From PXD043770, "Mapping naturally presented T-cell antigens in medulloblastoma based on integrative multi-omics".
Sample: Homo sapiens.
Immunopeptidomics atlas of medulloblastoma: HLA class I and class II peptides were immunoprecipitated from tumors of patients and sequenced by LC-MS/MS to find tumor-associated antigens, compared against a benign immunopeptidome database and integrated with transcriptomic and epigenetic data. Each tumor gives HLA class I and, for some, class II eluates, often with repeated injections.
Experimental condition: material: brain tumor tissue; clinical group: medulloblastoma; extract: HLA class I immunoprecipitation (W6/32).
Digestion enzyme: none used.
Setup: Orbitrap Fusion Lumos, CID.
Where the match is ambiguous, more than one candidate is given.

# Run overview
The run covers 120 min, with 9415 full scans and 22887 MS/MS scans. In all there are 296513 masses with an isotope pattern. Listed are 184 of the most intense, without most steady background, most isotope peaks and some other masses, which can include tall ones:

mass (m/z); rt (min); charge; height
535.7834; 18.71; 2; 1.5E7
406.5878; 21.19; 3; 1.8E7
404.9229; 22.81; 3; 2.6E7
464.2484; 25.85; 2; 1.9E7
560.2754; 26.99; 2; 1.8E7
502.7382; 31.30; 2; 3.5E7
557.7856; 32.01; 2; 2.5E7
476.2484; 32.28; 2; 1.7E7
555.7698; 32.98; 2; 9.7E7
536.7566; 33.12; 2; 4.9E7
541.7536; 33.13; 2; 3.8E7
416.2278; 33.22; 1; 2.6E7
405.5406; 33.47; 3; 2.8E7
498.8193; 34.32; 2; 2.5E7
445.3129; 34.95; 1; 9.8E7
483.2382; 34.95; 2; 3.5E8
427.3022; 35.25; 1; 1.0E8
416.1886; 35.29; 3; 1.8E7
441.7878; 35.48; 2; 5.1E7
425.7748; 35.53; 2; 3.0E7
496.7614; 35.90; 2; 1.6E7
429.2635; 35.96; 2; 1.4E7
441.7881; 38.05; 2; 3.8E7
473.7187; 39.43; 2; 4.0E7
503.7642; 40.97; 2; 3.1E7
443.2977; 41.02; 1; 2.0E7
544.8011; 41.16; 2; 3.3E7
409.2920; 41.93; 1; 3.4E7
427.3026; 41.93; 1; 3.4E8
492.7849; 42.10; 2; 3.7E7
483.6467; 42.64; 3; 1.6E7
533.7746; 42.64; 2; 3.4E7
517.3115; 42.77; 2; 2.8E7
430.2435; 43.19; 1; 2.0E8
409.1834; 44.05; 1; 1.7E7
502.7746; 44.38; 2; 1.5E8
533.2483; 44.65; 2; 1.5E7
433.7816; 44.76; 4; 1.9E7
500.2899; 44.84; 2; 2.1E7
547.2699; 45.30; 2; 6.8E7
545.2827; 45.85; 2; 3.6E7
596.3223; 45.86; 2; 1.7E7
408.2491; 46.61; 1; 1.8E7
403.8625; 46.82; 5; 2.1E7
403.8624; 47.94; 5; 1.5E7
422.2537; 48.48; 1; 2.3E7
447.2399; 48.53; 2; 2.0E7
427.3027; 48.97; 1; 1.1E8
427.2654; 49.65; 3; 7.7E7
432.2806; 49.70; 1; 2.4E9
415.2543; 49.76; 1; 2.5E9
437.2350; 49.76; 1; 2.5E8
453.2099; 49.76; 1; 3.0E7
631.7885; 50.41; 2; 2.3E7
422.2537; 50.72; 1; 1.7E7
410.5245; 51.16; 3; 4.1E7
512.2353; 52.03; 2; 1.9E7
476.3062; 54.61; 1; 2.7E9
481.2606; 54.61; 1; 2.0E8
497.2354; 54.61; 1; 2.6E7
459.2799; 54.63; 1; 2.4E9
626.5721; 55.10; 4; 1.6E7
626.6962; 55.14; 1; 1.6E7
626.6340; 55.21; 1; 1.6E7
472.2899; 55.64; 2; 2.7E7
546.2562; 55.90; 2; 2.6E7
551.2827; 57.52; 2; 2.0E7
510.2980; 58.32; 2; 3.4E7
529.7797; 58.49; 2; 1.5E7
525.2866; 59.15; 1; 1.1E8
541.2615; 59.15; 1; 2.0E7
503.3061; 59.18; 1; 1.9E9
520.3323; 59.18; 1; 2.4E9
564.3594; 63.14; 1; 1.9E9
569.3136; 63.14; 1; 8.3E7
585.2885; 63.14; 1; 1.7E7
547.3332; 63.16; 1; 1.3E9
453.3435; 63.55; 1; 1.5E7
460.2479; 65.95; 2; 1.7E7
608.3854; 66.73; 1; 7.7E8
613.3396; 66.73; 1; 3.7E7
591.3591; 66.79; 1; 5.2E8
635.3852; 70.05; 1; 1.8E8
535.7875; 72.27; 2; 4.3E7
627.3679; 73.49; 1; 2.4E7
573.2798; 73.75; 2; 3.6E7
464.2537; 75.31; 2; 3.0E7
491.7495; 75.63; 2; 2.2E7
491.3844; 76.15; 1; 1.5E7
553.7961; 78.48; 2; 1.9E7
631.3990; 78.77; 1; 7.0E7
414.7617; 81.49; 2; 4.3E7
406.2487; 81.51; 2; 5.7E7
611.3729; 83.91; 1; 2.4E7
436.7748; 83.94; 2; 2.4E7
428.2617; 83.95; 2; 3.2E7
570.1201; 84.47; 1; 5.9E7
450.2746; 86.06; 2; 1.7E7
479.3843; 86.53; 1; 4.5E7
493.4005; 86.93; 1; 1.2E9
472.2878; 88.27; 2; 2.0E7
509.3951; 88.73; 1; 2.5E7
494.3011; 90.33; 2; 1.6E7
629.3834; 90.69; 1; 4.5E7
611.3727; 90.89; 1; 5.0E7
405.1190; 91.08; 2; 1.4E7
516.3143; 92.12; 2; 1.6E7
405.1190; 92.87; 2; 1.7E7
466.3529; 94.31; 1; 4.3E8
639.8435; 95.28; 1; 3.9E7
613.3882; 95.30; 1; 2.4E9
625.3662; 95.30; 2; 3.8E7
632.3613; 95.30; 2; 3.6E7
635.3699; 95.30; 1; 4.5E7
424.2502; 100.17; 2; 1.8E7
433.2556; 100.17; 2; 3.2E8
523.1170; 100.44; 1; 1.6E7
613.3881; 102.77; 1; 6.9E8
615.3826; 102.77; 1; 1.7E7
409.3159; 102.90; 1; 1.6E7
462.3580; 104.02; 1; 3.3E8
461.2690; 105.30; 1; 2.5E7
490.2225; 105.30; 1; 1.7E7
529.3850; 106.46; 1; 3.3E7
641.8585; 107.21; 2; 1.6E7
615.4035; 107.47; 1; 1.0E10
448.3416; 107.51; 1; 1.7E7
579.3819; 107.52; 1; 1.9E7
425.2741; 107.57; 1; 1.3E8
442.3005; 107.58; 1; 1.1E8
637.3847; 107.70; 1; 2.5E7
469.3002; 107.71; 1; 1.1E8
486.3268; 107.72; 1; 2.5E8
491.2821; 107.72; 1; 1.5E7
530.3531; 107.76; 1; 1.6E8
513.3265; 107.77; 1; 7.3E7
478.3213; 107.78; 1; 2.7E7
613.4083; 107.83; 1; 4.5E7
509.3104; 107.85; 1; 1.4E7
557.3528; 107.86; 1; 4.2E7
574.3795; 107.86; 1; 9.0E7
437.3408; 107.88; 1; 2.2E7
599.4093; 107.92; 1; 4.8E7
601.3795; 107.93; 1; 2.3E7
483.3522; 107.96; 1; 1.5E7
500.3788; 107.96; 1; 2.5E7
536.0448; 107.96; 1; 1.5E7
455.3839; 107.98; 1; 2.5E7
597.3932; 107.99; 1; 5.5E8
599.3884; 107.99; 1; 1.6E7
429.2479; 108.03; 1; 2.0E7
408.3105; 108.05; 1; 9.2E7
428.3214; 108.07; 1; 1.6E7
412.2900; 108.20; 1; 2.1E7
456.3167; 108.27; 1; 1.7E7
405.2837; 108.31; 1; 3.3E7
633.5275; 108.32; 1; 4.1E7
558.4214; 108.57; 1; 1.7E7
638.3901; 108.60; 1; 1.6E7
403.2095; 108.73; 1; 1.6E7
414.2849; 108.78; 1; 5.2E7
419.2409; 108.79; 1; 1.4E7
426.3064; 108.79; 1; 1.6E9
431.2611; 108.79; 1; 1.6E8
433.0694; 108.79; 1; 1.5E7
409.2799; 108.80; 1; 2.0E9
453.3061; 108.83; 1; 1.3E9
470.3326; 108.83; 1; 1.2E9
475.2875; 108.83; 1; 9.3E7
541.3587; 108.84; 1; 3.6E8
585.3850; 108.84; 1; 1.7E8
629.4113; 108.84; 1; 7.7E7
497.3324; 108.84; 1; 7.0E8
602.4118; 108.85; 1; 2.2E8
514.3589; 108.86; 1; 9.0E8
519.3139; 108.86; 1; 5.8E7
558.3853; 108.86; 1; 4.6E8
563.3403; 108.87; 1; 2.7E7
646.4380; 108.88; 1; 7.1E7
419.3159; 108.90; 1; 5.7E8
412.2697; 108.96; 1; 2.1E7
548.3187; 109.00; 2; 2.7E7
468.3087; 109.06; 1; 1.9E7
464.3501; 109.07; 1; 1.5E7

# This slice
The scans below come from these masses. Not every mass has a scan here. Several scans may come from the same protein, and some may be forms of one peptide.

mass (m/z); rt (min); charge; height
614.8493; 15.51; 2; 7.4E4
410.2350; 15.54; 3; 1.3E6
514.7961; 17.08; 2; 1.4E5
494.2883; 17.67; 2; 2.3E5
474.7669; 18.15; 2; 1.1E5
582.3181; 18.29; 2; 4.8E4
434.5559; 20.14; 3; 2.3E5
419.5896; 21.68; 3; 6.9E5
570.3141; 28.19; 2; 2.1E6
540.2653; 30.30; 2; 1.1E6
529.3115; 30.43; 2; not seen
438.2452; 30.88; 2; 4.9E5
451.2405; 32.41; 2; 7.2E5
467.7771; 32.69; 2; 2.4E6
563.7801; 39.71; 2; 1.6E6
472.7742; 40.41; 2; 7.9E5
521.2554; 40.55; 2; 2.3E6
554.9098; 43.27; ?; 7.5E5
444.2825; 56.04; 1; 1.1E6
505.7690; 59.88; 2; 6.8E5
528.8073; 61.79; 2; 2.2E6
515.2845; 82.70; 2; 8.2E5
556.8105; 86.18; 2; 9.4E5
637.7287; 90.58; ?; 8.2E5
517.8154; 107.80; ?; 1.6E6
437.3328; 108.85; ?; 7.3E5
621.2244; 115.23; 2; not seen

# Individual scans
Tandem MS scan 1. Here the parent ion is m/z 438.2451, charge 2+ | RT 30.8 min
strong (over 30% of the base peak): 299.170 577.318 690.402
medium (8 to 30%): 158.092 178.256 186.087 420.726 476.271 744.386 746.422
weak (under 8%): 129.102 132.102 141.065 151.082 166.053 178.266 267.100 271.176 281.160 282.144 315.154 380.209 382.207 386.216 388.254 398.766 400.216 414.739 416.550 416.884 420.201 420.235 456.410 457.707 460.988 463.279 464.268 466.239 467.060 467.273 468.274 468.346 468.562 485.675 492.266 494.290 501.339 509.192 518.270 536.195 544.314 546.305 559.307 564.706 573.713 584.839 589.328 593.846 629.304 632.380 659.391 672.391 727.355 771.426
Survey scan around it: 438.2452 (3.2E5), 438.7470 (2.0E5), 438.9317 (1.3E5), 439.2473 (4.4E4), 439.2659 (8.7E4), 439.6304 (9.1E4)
Peptide: NALTKSEL
Estimated probability: 0.98
Source protein: Perilipin-2 (PLIN2, Q99541)
Ion assignments: 577.318 (y5), 690.402 (y6), 299.170 (b3), 186.087 (b2), 158.092 (a2), 744.386 (b7), 476.271 (y4), 672.391 (y6-H2O), 400.216 (b4), 727.355 (b7-NH3), 282.144 (b3-NH3), 281.160 (b3-H2O), 559.307 (y5-H2O), 271.176 (a3), 132.102 (y1), 382.207 (b4-H2O)

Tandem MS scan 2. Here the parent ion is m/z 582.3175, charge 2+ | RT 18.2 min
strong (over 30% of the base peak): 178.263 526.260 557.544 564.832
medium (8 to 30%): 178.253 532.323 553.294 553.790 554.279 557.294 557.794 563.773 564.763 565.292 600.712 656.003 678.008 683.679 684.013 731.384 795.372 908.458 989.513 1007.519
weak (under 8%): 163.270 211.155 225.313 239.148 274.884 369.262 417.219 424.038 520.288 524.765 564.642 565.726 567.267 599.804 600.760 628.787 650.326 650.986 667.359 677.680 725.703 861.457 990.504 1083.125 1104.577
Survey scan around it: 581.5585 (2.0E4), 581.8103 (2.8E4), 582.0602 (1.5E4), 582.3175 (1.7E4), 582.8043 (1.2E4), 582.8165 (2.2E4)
Peptide: RVIYTNNQR
Estimated probability: 0.99
Source protein: Plasmalemma vesicle-associated protein (PLVAP, Q9BX97)
Ion assignments: 908.458 (y7), 1007.519 (y8), 795.372 (y6), 532.323 (b4), 989.513 (b8), 369.262 (b3), 990.504 (y8-NH3), 861.457 (b7), 417.219 (y3), 239.148 (b2-NH3)

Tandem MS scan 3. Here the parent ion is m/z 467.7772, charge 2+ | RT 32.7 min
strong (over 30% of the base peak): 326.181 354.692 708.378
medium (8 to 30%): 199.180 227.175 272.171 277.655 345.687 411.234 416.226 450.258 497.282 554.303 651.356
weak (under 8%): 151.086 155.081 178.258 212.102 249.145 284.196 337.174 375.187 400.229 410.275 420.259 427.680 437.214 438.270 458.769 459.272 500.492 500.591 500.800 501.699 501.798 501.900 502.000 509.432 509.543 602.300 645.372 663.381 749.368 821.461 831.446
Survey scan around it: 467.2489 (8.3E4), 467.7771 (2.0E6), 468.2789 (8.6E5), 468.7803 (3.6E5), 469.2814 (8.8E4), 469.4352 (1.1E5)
Peptide: ILGPPGPRGA
Estimated probability: 0.90
Alternative assignments: LVAGPPQPR - 0.05
The fragments do not clearly separate these candidates.
Source protein: Collagen alpha-1(VII) chain (COL7A1, Q02388)
Ion assignments for the leading candidate: 354.692 (y8 2+), 708.378 (y8), 326.181 (y7 2+), 651.356 (y7), 199.180 (a2), 227.175 (b2), 554.303 (y6), 277.655 (y6 2+), 411.234 (y9 2+), 284.196 (b3), 821.461 (y9), 458.769 (precursor-H2O 2+), 400.229 (y4), 155.081 (internal GP)

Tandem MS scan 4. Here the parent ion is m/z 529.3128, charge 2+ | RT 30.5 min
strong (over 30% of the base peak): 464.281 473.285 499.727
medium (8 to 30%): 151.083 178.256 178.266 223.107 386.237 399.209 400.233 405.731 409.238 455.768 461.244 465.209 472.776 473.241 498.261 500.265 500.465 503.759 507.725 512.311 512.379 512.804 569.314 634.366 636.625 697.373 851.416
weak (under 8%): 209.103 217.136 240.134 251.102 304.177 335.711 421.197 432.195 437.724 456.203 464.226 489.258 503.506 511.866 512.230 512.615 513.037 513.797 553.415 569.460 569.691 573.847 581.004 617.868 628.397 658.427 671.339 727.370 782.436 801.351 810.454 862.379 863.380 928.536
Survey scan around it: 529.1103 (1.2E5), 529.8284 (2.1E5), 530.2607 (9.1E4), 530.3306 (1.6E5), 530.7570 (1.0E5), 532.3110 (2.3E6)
Peptide: unassigned

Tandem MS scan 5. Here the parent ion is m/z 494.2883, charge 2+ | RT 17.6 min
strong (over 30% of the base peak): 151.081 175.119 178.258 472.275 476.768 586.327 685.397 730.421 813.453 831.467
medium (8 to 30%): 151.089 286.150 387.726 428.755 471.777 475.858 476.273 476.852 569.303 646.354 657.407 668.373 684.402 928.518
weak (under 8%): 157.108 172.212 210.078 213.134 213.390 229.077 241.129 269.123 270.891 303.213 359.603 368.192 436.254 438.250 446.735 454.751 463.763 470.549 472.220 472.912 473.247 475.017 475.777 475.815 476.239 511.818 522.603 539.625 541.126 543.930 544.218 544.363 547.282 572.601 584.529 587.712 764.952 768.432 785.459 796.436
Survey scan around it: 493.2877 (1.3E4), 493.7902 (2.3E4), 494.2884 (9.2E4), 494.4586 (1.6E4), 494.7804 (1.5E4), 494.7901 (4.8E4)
Peptide: RTGSALVQR
Estimated probability: 0.99
Source protein: Protein PML (PML, P29590)
Ion assignments: 813.453 (b8), 831.467 (y8), 685.397 (b7), 586.327 (b6), 730.421 (y7), 175.119 (y1), 286.150 (y2-NH3), 668.373 (b7-NH3), 569.303 (b6-NH3), 657.407 (a7), 785.459 (a8), 473.247 (b5), 796.436 (b8-NH3), 241.129 (b2-NH3), 157.108 (y1-H2O)

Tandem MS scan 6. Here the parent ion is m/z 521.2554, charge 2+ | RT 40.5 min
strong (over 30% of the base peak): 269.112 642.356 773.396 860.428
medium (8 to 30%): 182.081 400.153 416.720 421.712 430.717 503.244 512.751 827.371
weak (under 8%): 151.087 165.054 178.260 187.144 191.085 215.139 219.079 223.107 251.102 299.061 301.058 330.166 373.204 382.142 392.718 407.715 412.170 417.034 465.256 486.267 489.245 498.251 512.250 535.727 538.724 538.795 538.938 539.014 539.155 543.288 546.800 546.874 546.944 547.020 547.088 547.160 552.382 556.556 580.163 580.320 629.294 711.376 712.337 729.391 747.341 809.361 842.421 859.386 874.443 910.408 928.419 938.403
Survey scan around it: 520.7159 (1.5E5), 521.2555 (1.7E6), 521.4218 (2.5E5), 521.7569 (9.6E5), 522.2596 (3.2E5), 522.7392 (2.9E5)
Peptide: LTDRGVMSY
Estimated probability: 0.99
Source protein: Interferon regulatory factor 3 (IRF3, Q14653)
Ion assignments: 773.396 (b7), 642.356 (b6), 860.428 (b8), 269.112 (y2), 400.153 (y3), 182.081 (y1), 827.371 (y7), 421.712 (b8-H2O 2+), 430.717 (b8 2+), 382.142 (y3-H2O), 219.079 (internal MS), 251.102 (y2-H2O), 842.421 (b8-H2O), 512.250 (precursor-H2O 2+), 486.267 (b4), 712.337 (y6), 928.419 (y8), 809.361 (y7-H2O), 215.139 (b2), 191.085 (internal MS-CO), 187.144 (a2), 910.408 (y8-H2O), 543.288 (b5), 330.166 (b3)

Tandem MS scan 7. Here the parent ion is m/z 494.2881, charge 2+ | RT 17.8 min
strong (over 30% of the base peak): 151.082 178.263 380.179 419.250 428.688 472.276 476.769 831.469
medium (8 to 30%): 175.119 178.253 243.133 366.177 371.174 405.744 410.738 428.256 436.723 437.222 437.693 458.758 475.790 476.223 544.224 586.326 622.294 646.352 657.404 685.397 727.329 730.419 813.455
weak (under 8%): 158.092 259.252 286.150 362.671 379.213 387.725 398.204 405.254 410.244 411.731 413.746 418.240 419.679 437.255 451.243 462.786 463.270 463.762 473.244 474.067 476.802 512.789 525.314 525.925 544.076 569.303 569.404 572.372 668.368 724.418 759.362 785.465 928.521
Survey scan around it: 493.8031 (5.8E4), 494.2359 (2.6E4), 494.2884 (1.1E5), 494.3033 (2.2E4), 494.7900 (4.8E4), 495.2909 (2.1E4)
The same precursor as scan 5 and at about the same time. The peaks in common include scan 5's b5, b6, b7, b8, y1, y7 and y8.
Peptide: RTGSALVQR
Estimated probability: 0.99
Source protein: Protein PML (PML, P29590)
Ion assignments: 831.469 (y8), 685.397 (b7), 813.455 (b8), 586.326 (b6), 730.419 (y7), 175.119 (y1), 657.404 (a7), 286.150 (y2-NH3), 569.303 (b6-NH3), 668.368 (b7-NH3), 473.244 (b5), 158.092 (y1-NH3), 785.465 (a8)

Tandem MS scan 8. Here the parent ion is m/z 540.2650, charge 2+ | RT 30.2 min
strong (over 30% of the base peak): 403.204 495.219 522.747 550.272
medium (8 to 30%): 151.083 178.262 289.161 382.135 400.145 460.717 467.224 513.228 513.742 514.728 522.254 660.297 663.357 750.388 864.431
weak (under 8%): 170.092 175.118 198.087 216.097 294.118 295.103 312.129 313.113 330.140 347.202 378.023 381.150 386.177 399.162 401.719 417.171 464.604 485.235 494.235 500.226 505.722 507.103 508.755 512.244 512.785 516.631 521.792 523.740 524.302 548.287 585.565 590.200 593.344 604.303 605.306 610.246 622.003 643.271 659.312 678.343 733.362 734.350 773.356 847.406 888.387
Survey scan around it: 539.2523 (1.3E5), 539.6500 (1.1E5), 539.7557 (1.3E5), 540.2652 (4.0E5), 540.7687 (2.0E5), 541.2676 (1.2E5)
Peptide: QSNSLFNNR
Estimated probability: 0.99
Source protein: Putative ATP-dependent RNA helicase DHX57 (DHX57, Q6P158)
Ion assignments: 550.272 (y4), 403.204 (y3), 864.431 (y7), 663.357 (y5), 750.388 (y6), 513.228 (b5-NH3), 400.145 (b4-NH3), 660.297 (b6-NH3), 289.161 (y2), 198.087 (b2-H2O), 659.312 (b6-H2O), 512.244 (b5-H2O), 313.113 (b3-NH3), 386.177 (y3-NH3), 733.362 (y6-NH3), 399.162 (b4-H2O), 312.129 (b3-H2O), 773.356 (b7-H2O), 216.097 (b2), 888.387 (b8-NH3), 175.118 (y1), 847.406 (y7-NH3), 330.140 (b3), 417.171 (b4)

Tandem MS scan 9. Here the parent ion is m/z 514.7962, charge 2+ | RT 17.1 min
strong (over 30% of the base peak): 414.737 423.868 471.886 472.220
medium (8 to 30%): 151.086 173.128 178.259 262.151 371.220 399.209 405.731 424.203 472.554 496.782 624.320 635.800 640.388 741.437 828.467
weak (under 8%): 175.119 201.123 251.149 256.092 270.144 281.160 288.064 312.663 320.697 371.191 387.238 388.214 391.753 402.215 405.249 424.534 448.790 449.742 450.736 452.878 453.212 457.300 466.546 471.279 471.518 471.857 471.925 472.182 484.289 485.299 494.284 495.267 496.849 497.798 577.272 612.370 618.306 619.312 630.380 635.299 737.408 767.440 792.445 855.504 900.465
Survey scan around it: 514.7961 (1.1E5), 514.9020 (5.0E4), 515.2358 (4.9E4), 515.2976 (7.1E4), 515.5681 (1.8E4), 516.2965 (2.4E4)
Peptide: SLSTKLHSR
Estimated probability: 0.99
Source protein: Perilipin-2 (PLIN2, Q99541)
Ion assignments: 414.737 (y7 2+), 399.209 (y3), 828.467 (y7), 640.388 (y5), 741.437 (y6), 173.128 (a2), 262.151 (y2), 405.731 (y7-H2O 2+), 371.220 (y6 2+), 630.380 (b6), 201.123 (b2), 175.119 (y1), 371.191 (b4-H2O), 612.370 (b6-H2O), 494.284 (y4-H2O), 767.440 (b7), 270.144 (b3-H2O), 320.697 (y5 2+), 495.267 (y4-NH3), 471.279 (y8 2+)

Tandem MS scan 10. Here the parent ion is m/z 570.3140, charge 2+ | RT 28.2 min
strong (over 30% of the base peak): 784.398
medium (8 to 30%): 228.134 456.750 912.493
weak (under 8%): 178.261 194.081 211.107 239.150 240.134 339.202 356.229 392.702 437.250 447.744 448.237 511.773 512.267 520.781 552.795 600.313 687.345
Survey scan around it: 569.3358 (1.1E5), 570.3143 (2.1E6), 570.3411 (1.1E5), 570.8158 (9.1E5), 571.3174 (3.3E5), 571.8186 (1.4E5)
Peptide: VQKPSYYVR
Estimated probability: 0.99
Source protein: Perilipin-2 (PLIN2, Q99541)
Ion assignments: 784.398 (y6), 456.750 (y7 2+), 912.493 (y7), 228.134 (b2), 211.107 (b2-NH3), 512.267 (y8-NH3 2+), 448.237 (y7-NH3 2+), 511.773 (y8-H2O 2+), 687.345 (y5), 447.744 (y7-H2O 2+), 437.250 (y3), 392.702 (y6 2+), 356.229 (b3), 520.781 (y8 2+), 339.202 (b3-NH3), 600.313 (y4)

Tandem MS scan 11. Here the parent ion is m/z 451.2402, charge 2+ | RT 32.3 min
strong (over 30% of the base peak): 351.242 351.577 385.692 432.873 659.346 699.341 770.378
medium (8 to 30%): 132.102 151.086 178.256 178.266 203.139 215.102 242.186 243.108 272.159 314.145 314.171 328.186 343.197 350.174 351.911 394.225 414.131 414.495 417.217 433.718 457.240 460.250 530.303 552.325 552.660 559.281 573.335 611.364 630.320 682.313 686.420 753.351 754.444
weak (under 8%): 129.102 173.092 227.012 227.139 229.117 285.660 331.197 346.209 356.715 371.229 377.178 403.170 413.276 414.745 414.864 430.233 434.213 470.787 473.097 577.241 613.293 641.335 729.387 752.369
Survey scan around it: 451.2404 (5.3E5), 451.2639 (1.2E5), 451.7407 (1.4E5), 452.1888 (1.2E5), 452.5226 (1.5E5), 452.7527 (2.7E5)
Peptide: TAVANNQAL
Estimated probability: 0.99
Source protein: Calcitonin gene-related peptide type 1 receptor (CALCRL, Q16602)
Ion assignments: 770.378 (b8), 699.341 (b7), 753.351 (b8-NH3), 630.320 (y6), 457.240 (b5), 314.145 (internal NQA), 559.281 (y5), 272.159 (b3), 203.139 (y2), 343.197 (b4), 682.313 (b7-NH3), 132.102 (y1), 314.171 (y3-NH3), 173.092 (b2), 613.293 (y6-NH3), 331.197 (y3), 752.369 (b8-H2O), 729.387 (y7)

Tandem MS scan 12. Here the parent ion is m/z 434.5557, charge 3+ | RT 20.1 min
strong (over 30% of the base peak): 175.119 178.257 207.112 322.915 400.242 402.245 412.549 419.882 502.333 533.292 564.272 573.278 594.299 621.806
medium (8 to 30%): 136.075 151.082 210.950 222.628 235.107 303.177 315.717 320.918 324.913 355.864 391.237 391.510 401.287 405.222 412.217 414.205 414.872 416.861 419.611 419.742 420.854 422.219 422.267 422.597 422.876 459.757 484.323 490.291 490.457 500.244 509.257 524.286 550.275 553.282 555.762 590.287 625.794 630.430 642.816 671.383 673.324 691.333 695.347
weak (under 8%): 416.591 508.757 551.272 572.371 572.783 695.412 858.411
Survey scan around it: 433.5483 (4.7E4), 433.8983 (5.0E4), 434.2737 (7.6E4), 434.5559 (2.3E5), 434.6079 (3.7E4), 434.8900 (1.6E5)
Peptide: RMRYTYQQR
Estimated probability: 0.99
Source protein: DnaJ homolog subfamily B member 12 (DNAJB12, Q9NXW2)
Ion assignments: 573.278 (y8 2+), 564.272 (b8 2+), 594.299 (y4), 175.119 (y1), 500.244 (b7 2+), 414.205 (y3-NH3), 590.287 (b4-NH3), 555.762 (b8-NH3 2+), 303.177 (y2), 136.075 (immonium Y), 222.628 (b3 2+), 691.333 (b5-NH3), 695.347 (y5), 858.411 (y6)

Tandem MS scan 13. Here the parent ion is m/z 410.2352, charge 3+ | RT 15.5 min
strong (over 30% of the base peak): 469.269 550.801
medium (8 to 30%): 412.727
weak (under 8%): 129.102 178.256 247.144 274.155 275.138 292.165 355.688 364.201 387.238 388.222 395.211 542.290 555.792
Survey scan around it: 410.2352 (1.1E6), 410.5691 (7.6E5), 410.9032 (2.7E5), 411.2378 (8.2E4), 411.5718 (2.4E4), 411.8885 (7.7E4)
Peptide: KYIPPGQRNR
Estimated probability: 0.90
Source protein: Ataxin-2 (ATXN2, Q99700)
Ion assignments: 550.801 (y9 2+), 469.269 (y8 2+), 412.727 (y7 2+), 275.138 (b2-NH3), 388.222 (b3-NH3), 364.201 (y6 2+), 387.238 (b3-H2O), 542.290 (y9-NH3 2+), 355.688 (y6-NH3 2+), 274.155 (b2-H2O), 292.165 (b2)

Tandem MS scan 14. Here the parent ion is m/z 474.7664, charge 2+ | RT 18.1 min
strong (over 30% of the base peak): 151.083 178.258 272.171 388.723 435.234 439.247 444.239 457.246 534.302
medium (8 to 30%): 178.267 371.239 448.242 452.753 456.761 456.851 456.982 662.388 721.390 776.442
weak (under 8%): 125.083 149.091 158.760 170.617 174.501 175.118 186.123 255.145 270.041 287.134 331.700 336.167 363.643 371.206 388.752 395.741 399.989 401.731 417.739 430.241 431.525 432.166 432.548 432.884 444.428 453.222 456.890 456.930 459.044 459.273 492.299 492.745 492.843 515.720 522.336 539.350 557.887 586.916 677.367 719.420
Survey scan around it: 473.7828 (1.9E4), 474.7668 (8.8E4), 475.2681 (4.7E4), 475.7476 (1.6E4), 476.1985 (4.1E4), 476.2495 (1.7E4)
Peptide: ATGGKYVPR
Estimated probability: 0.99
Source protein: Tubulin beta chain (TUBB, P07437) (or a close relative)
Ion assignments: 534.302 (y4), 388.723 (y7 2+), 272.171 (y2), 439.247 (y8 2+), 776.442 (y7), 371.239 (y3), 719.420 (y6), 331.700 (y5 2+), 255.145 (y2-NH3), 430.241 (y8-H2O 2+), 175.118 (y1), 186.123 (internal GK), 287.134 (b4)

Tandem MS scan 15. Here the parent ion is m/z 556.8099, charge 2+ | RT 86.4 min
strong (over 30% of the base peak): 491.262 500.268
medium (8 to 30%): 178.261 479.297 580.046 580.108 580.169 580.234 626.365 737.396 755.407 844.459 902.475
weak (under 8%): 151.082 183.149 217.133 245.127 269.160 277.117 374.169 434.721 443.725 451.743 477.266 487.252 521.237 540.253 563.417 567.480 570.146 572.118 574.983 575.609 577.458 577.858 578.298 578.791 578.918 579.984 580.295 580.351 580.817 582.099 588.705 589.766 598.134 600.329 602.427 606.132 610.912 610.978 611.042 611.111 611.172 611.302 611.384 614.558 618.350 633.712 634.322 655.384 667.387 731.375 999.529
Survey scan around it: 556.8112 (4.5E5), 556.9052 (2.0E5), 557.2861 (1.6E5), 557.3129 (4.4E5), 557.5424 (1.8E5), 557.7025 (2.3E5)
Peptide: IPFEFPLHL
Estimated probability: 0.99
Source protein: Vacuolar protein sorting-associated protein 26C (VPS26C, O14972)
Ion assignments: 500.268 (y8 2+), 491.262 (b8 2+), 902.475 (y7), 626.365 (y5), 844.459 (b7), 755.407 (y6), 479.297 (y4), 737.396 (y6-H2O), 999.529 (y8), 269.160 (y2), 521.237 (internal PFEF), 374.169 (internal PFE), 634.322 (b5), 731.375 (b6), 245.127 (internal PF), 277.117 (internal FE), 217.133 (internal PF-CO), 451.743 (y7 2+), 487.252 (b4), 183.149 (a2)

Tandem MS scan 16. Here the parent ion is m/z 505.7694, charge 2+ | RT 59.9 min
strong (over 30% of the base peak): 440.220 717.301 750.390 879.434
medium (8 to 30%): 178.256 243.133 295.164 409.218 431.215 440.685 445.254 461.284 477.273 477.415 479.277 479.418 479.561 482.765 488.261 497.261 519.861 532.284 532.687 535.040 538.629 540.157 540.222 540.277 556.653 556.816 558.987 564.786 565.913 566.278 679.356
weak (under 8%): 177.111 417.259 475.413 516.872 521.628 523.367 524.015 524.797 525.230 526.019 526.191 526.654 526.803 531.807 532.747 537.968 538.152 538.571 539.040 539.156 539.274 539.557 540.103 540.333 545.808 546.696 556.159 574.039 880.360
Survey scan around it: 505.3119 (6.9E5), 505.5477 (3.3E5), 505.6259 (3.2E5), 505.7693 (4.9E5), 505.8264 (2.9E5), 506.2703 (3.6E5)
Peptide: HPPISFAEL
Estimated probability: 0.98
Source protein: Active breakpoint cluster region-related protein (ABR, Q12979)
Ion assignments: 879.434 (b8), 440.220 (b8 2+), 750.390 (b7), 679.356 (b6), 445.254 (b4), 431.215 (b8-H2O 2+), 243.133 (y2-H2O), 532.284 (b5), 566.278 (y5), 497.261 (precursor-NH3 2+), 417.259 (a4)

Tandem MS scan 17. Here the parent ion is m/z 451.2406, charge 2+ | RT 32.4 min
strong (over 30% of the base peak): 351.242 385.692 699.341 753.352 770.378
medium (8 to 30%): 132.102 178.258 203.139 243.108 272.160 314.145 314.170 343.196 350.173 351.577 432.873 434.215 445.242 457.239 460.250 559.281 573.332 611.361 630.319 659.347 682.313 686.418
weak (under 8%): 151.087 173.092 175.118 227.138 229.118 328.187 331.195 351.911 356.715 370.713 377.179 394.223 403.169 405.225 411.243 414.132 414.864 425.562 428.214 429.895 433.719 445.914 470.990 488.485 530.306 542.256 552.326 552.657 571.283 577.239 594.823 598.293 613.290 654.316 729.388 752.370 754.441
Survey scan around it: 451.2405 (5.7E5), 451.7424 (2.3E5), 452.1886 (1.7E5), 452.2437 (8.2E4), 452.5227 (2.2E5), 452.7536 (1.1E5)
Same precursor as scan 11 and at about the same time. The peaks in common include scan 11's b7, b8, y1, y2, y3, y5, y6 and y7.
Peptide: TAVANNQAL
Estimated probability: 0.99
Source protein: Calcitonin gene-related peptide type 1 receptor (CALCRL, Q16602)
Ion assignments: 770.378 (b8), 699.341 (b7), 753.352 (b8-NH3), 630.319 (y6), 457.239 (b5), 272.160 (b3), 314.145 (internal NQA), 559.281 (y5), 203.139 (y2), 243.108 (internal NQ), 343.196 (b4), 682.313 (b7-NH3), 132.102 (y1), 445.242 (y4), 314.170 (y3-NH3), 613.290 (y6-NH3), 331.195 (y3), 173.092 (b2), 752.370 (b8-H2O), 428.214 (y4-NH3), 729.388 (y7), 571.283 (b6), 542.256 (y5-NH3)

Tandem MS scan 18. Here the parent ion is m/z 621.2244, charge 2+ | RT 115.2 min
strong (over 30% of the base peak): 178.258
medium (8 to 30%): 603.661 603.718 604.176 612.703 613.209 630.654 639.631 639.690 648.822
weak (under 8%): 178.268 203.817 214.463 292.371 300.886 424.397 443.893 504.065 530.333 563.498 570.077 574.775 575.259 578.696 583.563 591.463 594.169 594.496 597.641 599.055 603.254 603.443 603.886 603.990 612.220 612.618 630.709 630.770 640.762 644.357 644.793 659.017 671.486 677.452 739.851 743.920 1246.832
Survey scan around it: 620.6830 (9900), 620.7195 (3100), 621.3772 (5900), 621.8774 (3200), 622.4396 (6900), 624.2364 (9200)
Peptide: unknown

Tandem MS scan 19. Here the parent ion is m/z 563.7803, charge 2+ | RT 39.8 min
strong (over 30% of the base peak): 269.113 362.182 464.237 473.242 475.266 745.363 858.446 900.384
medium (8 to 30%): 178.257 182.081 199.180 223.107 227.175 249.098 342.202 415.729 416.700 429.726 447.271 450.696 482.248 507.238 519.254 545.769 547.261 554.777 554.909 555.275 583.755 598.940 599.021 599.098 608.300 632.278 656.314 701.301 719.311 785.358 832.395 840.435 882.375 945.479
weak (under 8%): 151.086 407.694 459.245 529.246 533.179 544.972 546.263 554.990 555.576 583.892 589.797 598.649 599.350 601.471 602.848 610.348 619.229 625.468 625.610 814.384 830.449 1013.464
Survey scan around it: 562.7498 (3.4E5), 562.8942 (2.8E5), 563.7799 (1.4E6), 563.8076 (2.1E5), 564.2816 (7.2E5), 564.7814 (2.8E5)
Peptide: LLDEHHISY
Estimated probability: 0.99
Source protein: Cytospin-A (SPECC1L, Q69YQ0)
Ion assignments: 858.446 (b7), 473.242 (b8 2+), 900.384 (y7), 269.113 (y2), 745.363 (b6), 464.237 (b8-H2O 2+), 199.180 (a2), 450.696 (y7 2+), 507.238 (y8 2+), 656.314 (y5), 429.726 (b7 2+), 785.358 (y6), 227.175 (b2), 945.479 (b8), 519.254 (y4), 555.275 (precursor-H2O 2+ isotope), 342.202 (b3), 182.081 (y1), 608.300 (b5), 882.375 (y7-H2O), 554.777 (precursor-H2O 2+), 840.435 (b7-H2O), 1013.464 (y8), 830.449 (a7)

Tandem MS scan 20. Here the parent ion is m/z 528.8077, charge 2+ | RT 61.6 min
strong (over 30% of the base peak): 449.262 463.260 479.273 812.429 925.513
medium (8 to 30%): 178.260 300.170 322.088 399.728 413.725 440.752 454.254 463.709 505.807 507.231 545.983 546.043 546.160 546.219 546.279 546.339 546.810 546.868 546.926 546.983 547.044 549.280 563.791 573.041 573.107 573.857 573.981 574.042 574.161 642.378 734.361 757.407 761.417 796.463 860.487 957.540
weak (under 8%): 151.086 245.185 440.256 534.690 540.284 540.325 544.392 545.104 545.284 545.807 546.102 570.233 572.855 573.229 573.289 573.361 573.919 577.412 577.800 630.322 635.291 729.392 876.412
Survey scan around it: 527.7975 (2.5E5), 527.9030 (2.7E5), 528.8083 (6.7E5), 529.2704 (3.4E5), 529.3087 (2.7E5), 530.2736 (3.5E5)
Peptide: VPVKDSWLL
Estimated probability: 0.99
Source protein: RE1-silencing transcription factor (REST, Q13127)
Ion assignments: 479.273 (y8 2+), 463.260 (b8 2+), 925.513 (b8), 812.429 (b7), 860.487 (y7), 454.254 (b8-H2O 2+), 761.417 (y6), 957.540 (y8), 245.185 (y2)

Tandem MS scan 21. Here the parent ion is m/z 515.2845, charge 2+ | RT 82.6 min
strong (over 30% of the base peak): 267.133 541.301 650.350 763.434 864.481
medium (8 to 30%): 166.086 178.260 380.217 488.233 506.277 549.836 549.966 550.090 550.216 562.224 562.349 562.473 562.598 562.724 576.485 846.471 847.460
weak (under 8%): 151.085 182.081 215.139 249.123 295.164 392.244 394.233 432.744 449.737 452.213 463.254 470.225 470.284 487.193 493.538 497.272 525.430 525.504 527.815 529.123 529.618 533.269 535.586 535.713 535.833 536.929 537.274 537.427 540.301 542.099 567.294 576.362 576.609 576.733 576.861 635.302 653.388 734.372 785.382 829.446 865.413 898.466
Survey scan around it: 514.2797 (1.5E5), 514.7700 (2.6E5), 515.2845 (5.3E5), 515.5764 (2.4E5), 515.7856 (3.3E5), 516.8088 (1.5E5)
Peptide: LPDPNLITF
Estimated probability: 0.95
Source protein: Active breakpoint cluster region-related protein (ABR, Q12979)
Ion assignments: 763.434 (b7), 864.481 (b8), 267.133 (y2), 650.350 (b6), 380.217 (y3), 506.277 (precursor-H2O 2+), 166.086 (y1), 847.460 (b8-NH3), 846.471 (b8-H2O), 898.466 (y8-H2O), 215.139 (internal IT), 249.123 (y2-H2O)

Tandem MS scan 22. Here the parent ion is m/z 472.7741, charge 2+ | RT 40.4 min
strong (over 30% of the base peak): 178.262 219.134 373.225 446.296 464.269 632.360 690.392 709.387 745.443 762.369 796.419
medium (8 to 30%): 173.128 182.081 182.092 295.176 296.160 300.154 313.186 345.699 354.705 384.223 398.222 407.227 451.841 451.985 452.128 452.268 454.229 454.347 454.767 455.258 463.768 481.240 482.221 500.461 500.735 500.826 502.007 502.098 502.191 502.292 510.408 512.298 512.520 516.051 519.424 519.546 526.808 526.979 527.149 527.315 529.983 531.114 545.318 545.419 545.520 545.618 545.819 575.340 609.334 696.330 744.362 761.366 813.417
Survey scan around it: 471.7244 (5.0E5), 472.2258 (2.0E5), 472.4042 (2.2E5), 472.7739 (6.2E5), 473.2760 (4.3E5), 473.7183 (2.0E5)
Peptide: QAIGEKVSL
Estimated probability: 0.99
Source protein: WASH complex subunit 1 (WASHC1, A8K0Z3) (or a close relative)
Ion assignments: 632.360 (y6), 446.296 (y4), 709.387 (b7-NH3), 219.134 (y2), 745.443 (y7), 373.225 (y7 2+), 796.419 (b8-NH3), 609.334 (b6-H2O), 182.092 (b2-H2O), 481.240 (b5-H2O), 407.227 (b8 2+), 354.705 (b7-H2O 2+), 463.768 (precursor-H2O 2+), 575.340 (y5), 300.154 (internal IGE), 482.221 (b5-NH3), 398.222 (b8-H2O 2+), 313.186 (b3), 295.176 (b3-H2O), 296.160 (b3-NH3)

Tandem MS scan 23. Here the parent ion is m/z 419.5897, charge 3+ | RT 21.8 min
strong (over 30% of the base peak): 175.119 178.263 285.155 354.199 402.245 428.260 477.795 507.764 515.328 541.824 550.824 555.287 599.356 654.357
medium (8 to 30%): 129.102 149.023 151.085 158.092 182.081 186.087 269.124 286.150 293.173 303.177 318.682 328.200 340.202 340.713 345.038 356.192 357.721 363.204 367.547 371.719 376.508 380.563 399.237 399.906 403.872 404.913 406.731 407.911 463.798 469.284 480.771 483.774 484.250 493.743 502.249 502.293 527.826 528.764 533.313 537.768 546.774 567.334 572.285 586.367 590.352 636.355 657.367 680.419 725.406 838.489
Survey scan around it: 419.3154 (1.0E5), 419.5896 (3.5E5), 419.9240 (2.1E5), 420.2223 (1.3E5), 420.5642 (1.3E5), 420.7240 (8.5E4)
Peptide: RIRTGSALVQR
Estimated probability: 0.99
Source protein: Protein PML (PML, P29590)
Ion assignments: 541.824 (b10 2+), 550.824 (y10 2+), 477.795 (b9 2+), 402.245 (y3), 515.328 (y4), 175.119 (y1), 428.260 (b8 2+), 725.406 (b7-NH3), 567.334 (b5-NH3), 303.177 (y2), 363.204 (b7-NH3 2+), 586.367 (y5), 158.092 (y1-NH3), 533.313 (b10-NH3 2+), 286.150 (y2-NH3), 371.719 (b7 2+), 469.284 (b9-NH3 2+), 328.200 (y6-H2O 2+), 838.489 (b8-NH3)

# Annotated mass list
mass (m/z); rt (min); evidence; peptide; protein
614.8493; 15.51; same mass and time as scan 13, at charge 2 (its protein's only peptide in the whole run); KYIPPGQRNR; ATXN2 (rests on one peptide)
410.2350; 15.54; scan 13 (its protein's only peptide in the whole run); KYIPPGQRNR; ATXN2 (rests on one peptide)
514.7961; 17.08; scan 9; SLSTKLHSR; PLIN2
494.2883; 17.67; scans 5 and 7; RTGSALVQR; PML
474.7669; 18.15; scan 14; ATGGKYVPR; TUBB (or a close relative)
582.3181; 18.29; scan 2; RVIYTNNQR; PLVAP
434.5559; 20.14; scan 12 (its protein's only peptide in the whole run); RMRYTYQQR; DNAJB12 (rests on one peptide)
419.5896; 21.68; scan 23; RIRTGSALVQR; PML
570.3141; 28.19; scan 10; VQKPSYYVR; PLIN2
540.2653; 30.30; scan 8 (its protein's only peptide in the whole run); QSNSLFNNR; DHX57 (rests on one peptide)
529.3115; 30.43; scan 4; not assigned; -
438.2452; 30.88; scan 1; NALTKSEL; PLIN2
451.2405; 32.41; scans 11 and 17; TAVANNQAL; CALCRL
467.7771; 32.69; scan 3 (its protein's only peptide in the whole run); ILGPPGPRGA; COL7A1 (rests on one peptide)
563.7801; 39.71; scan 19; LLDEHHISY; SPECC1L
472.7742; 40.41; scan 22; QAIGEKVSL; WASHC1 (or a close relative)
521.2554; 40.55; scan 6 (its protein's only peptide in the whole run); LTDRGVMSY; IRF3 (rests on one peptide)
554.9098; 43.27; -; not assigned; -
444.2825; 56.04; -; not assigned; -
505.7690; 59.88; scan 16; HPPISFAEL; ABR
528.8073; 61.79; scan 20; VPVKDSWLL; REST
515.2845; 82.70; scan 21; LPDPNLITF; ABR
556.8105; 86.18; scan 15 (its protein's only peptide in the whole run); IPFEFPLHL; VPS26C (rests on one peptide)
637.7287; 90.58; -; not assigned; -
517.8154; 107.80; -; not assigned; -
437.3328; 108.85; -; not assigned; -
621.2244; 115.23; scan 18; not assigned; -

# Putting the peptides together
- Scans 1, 9 and 10: 3 peptides of Perilipin-2 (PLIN2, Q99541). These scans cover residues 178-185, 211-219 and 222-230 of its 437 residues.
- Scans 5, 7 and 23: 2 peptides of Protein PML (PML, P29590). These scans cover residues 325-335 of its 882 residues.
- Scans 16 and 21: 2 peptides of Active breakpoint cluster region-related protein (ABR, Q12979). These scans cover residues 764-772 and 840-848 of its 859 residues.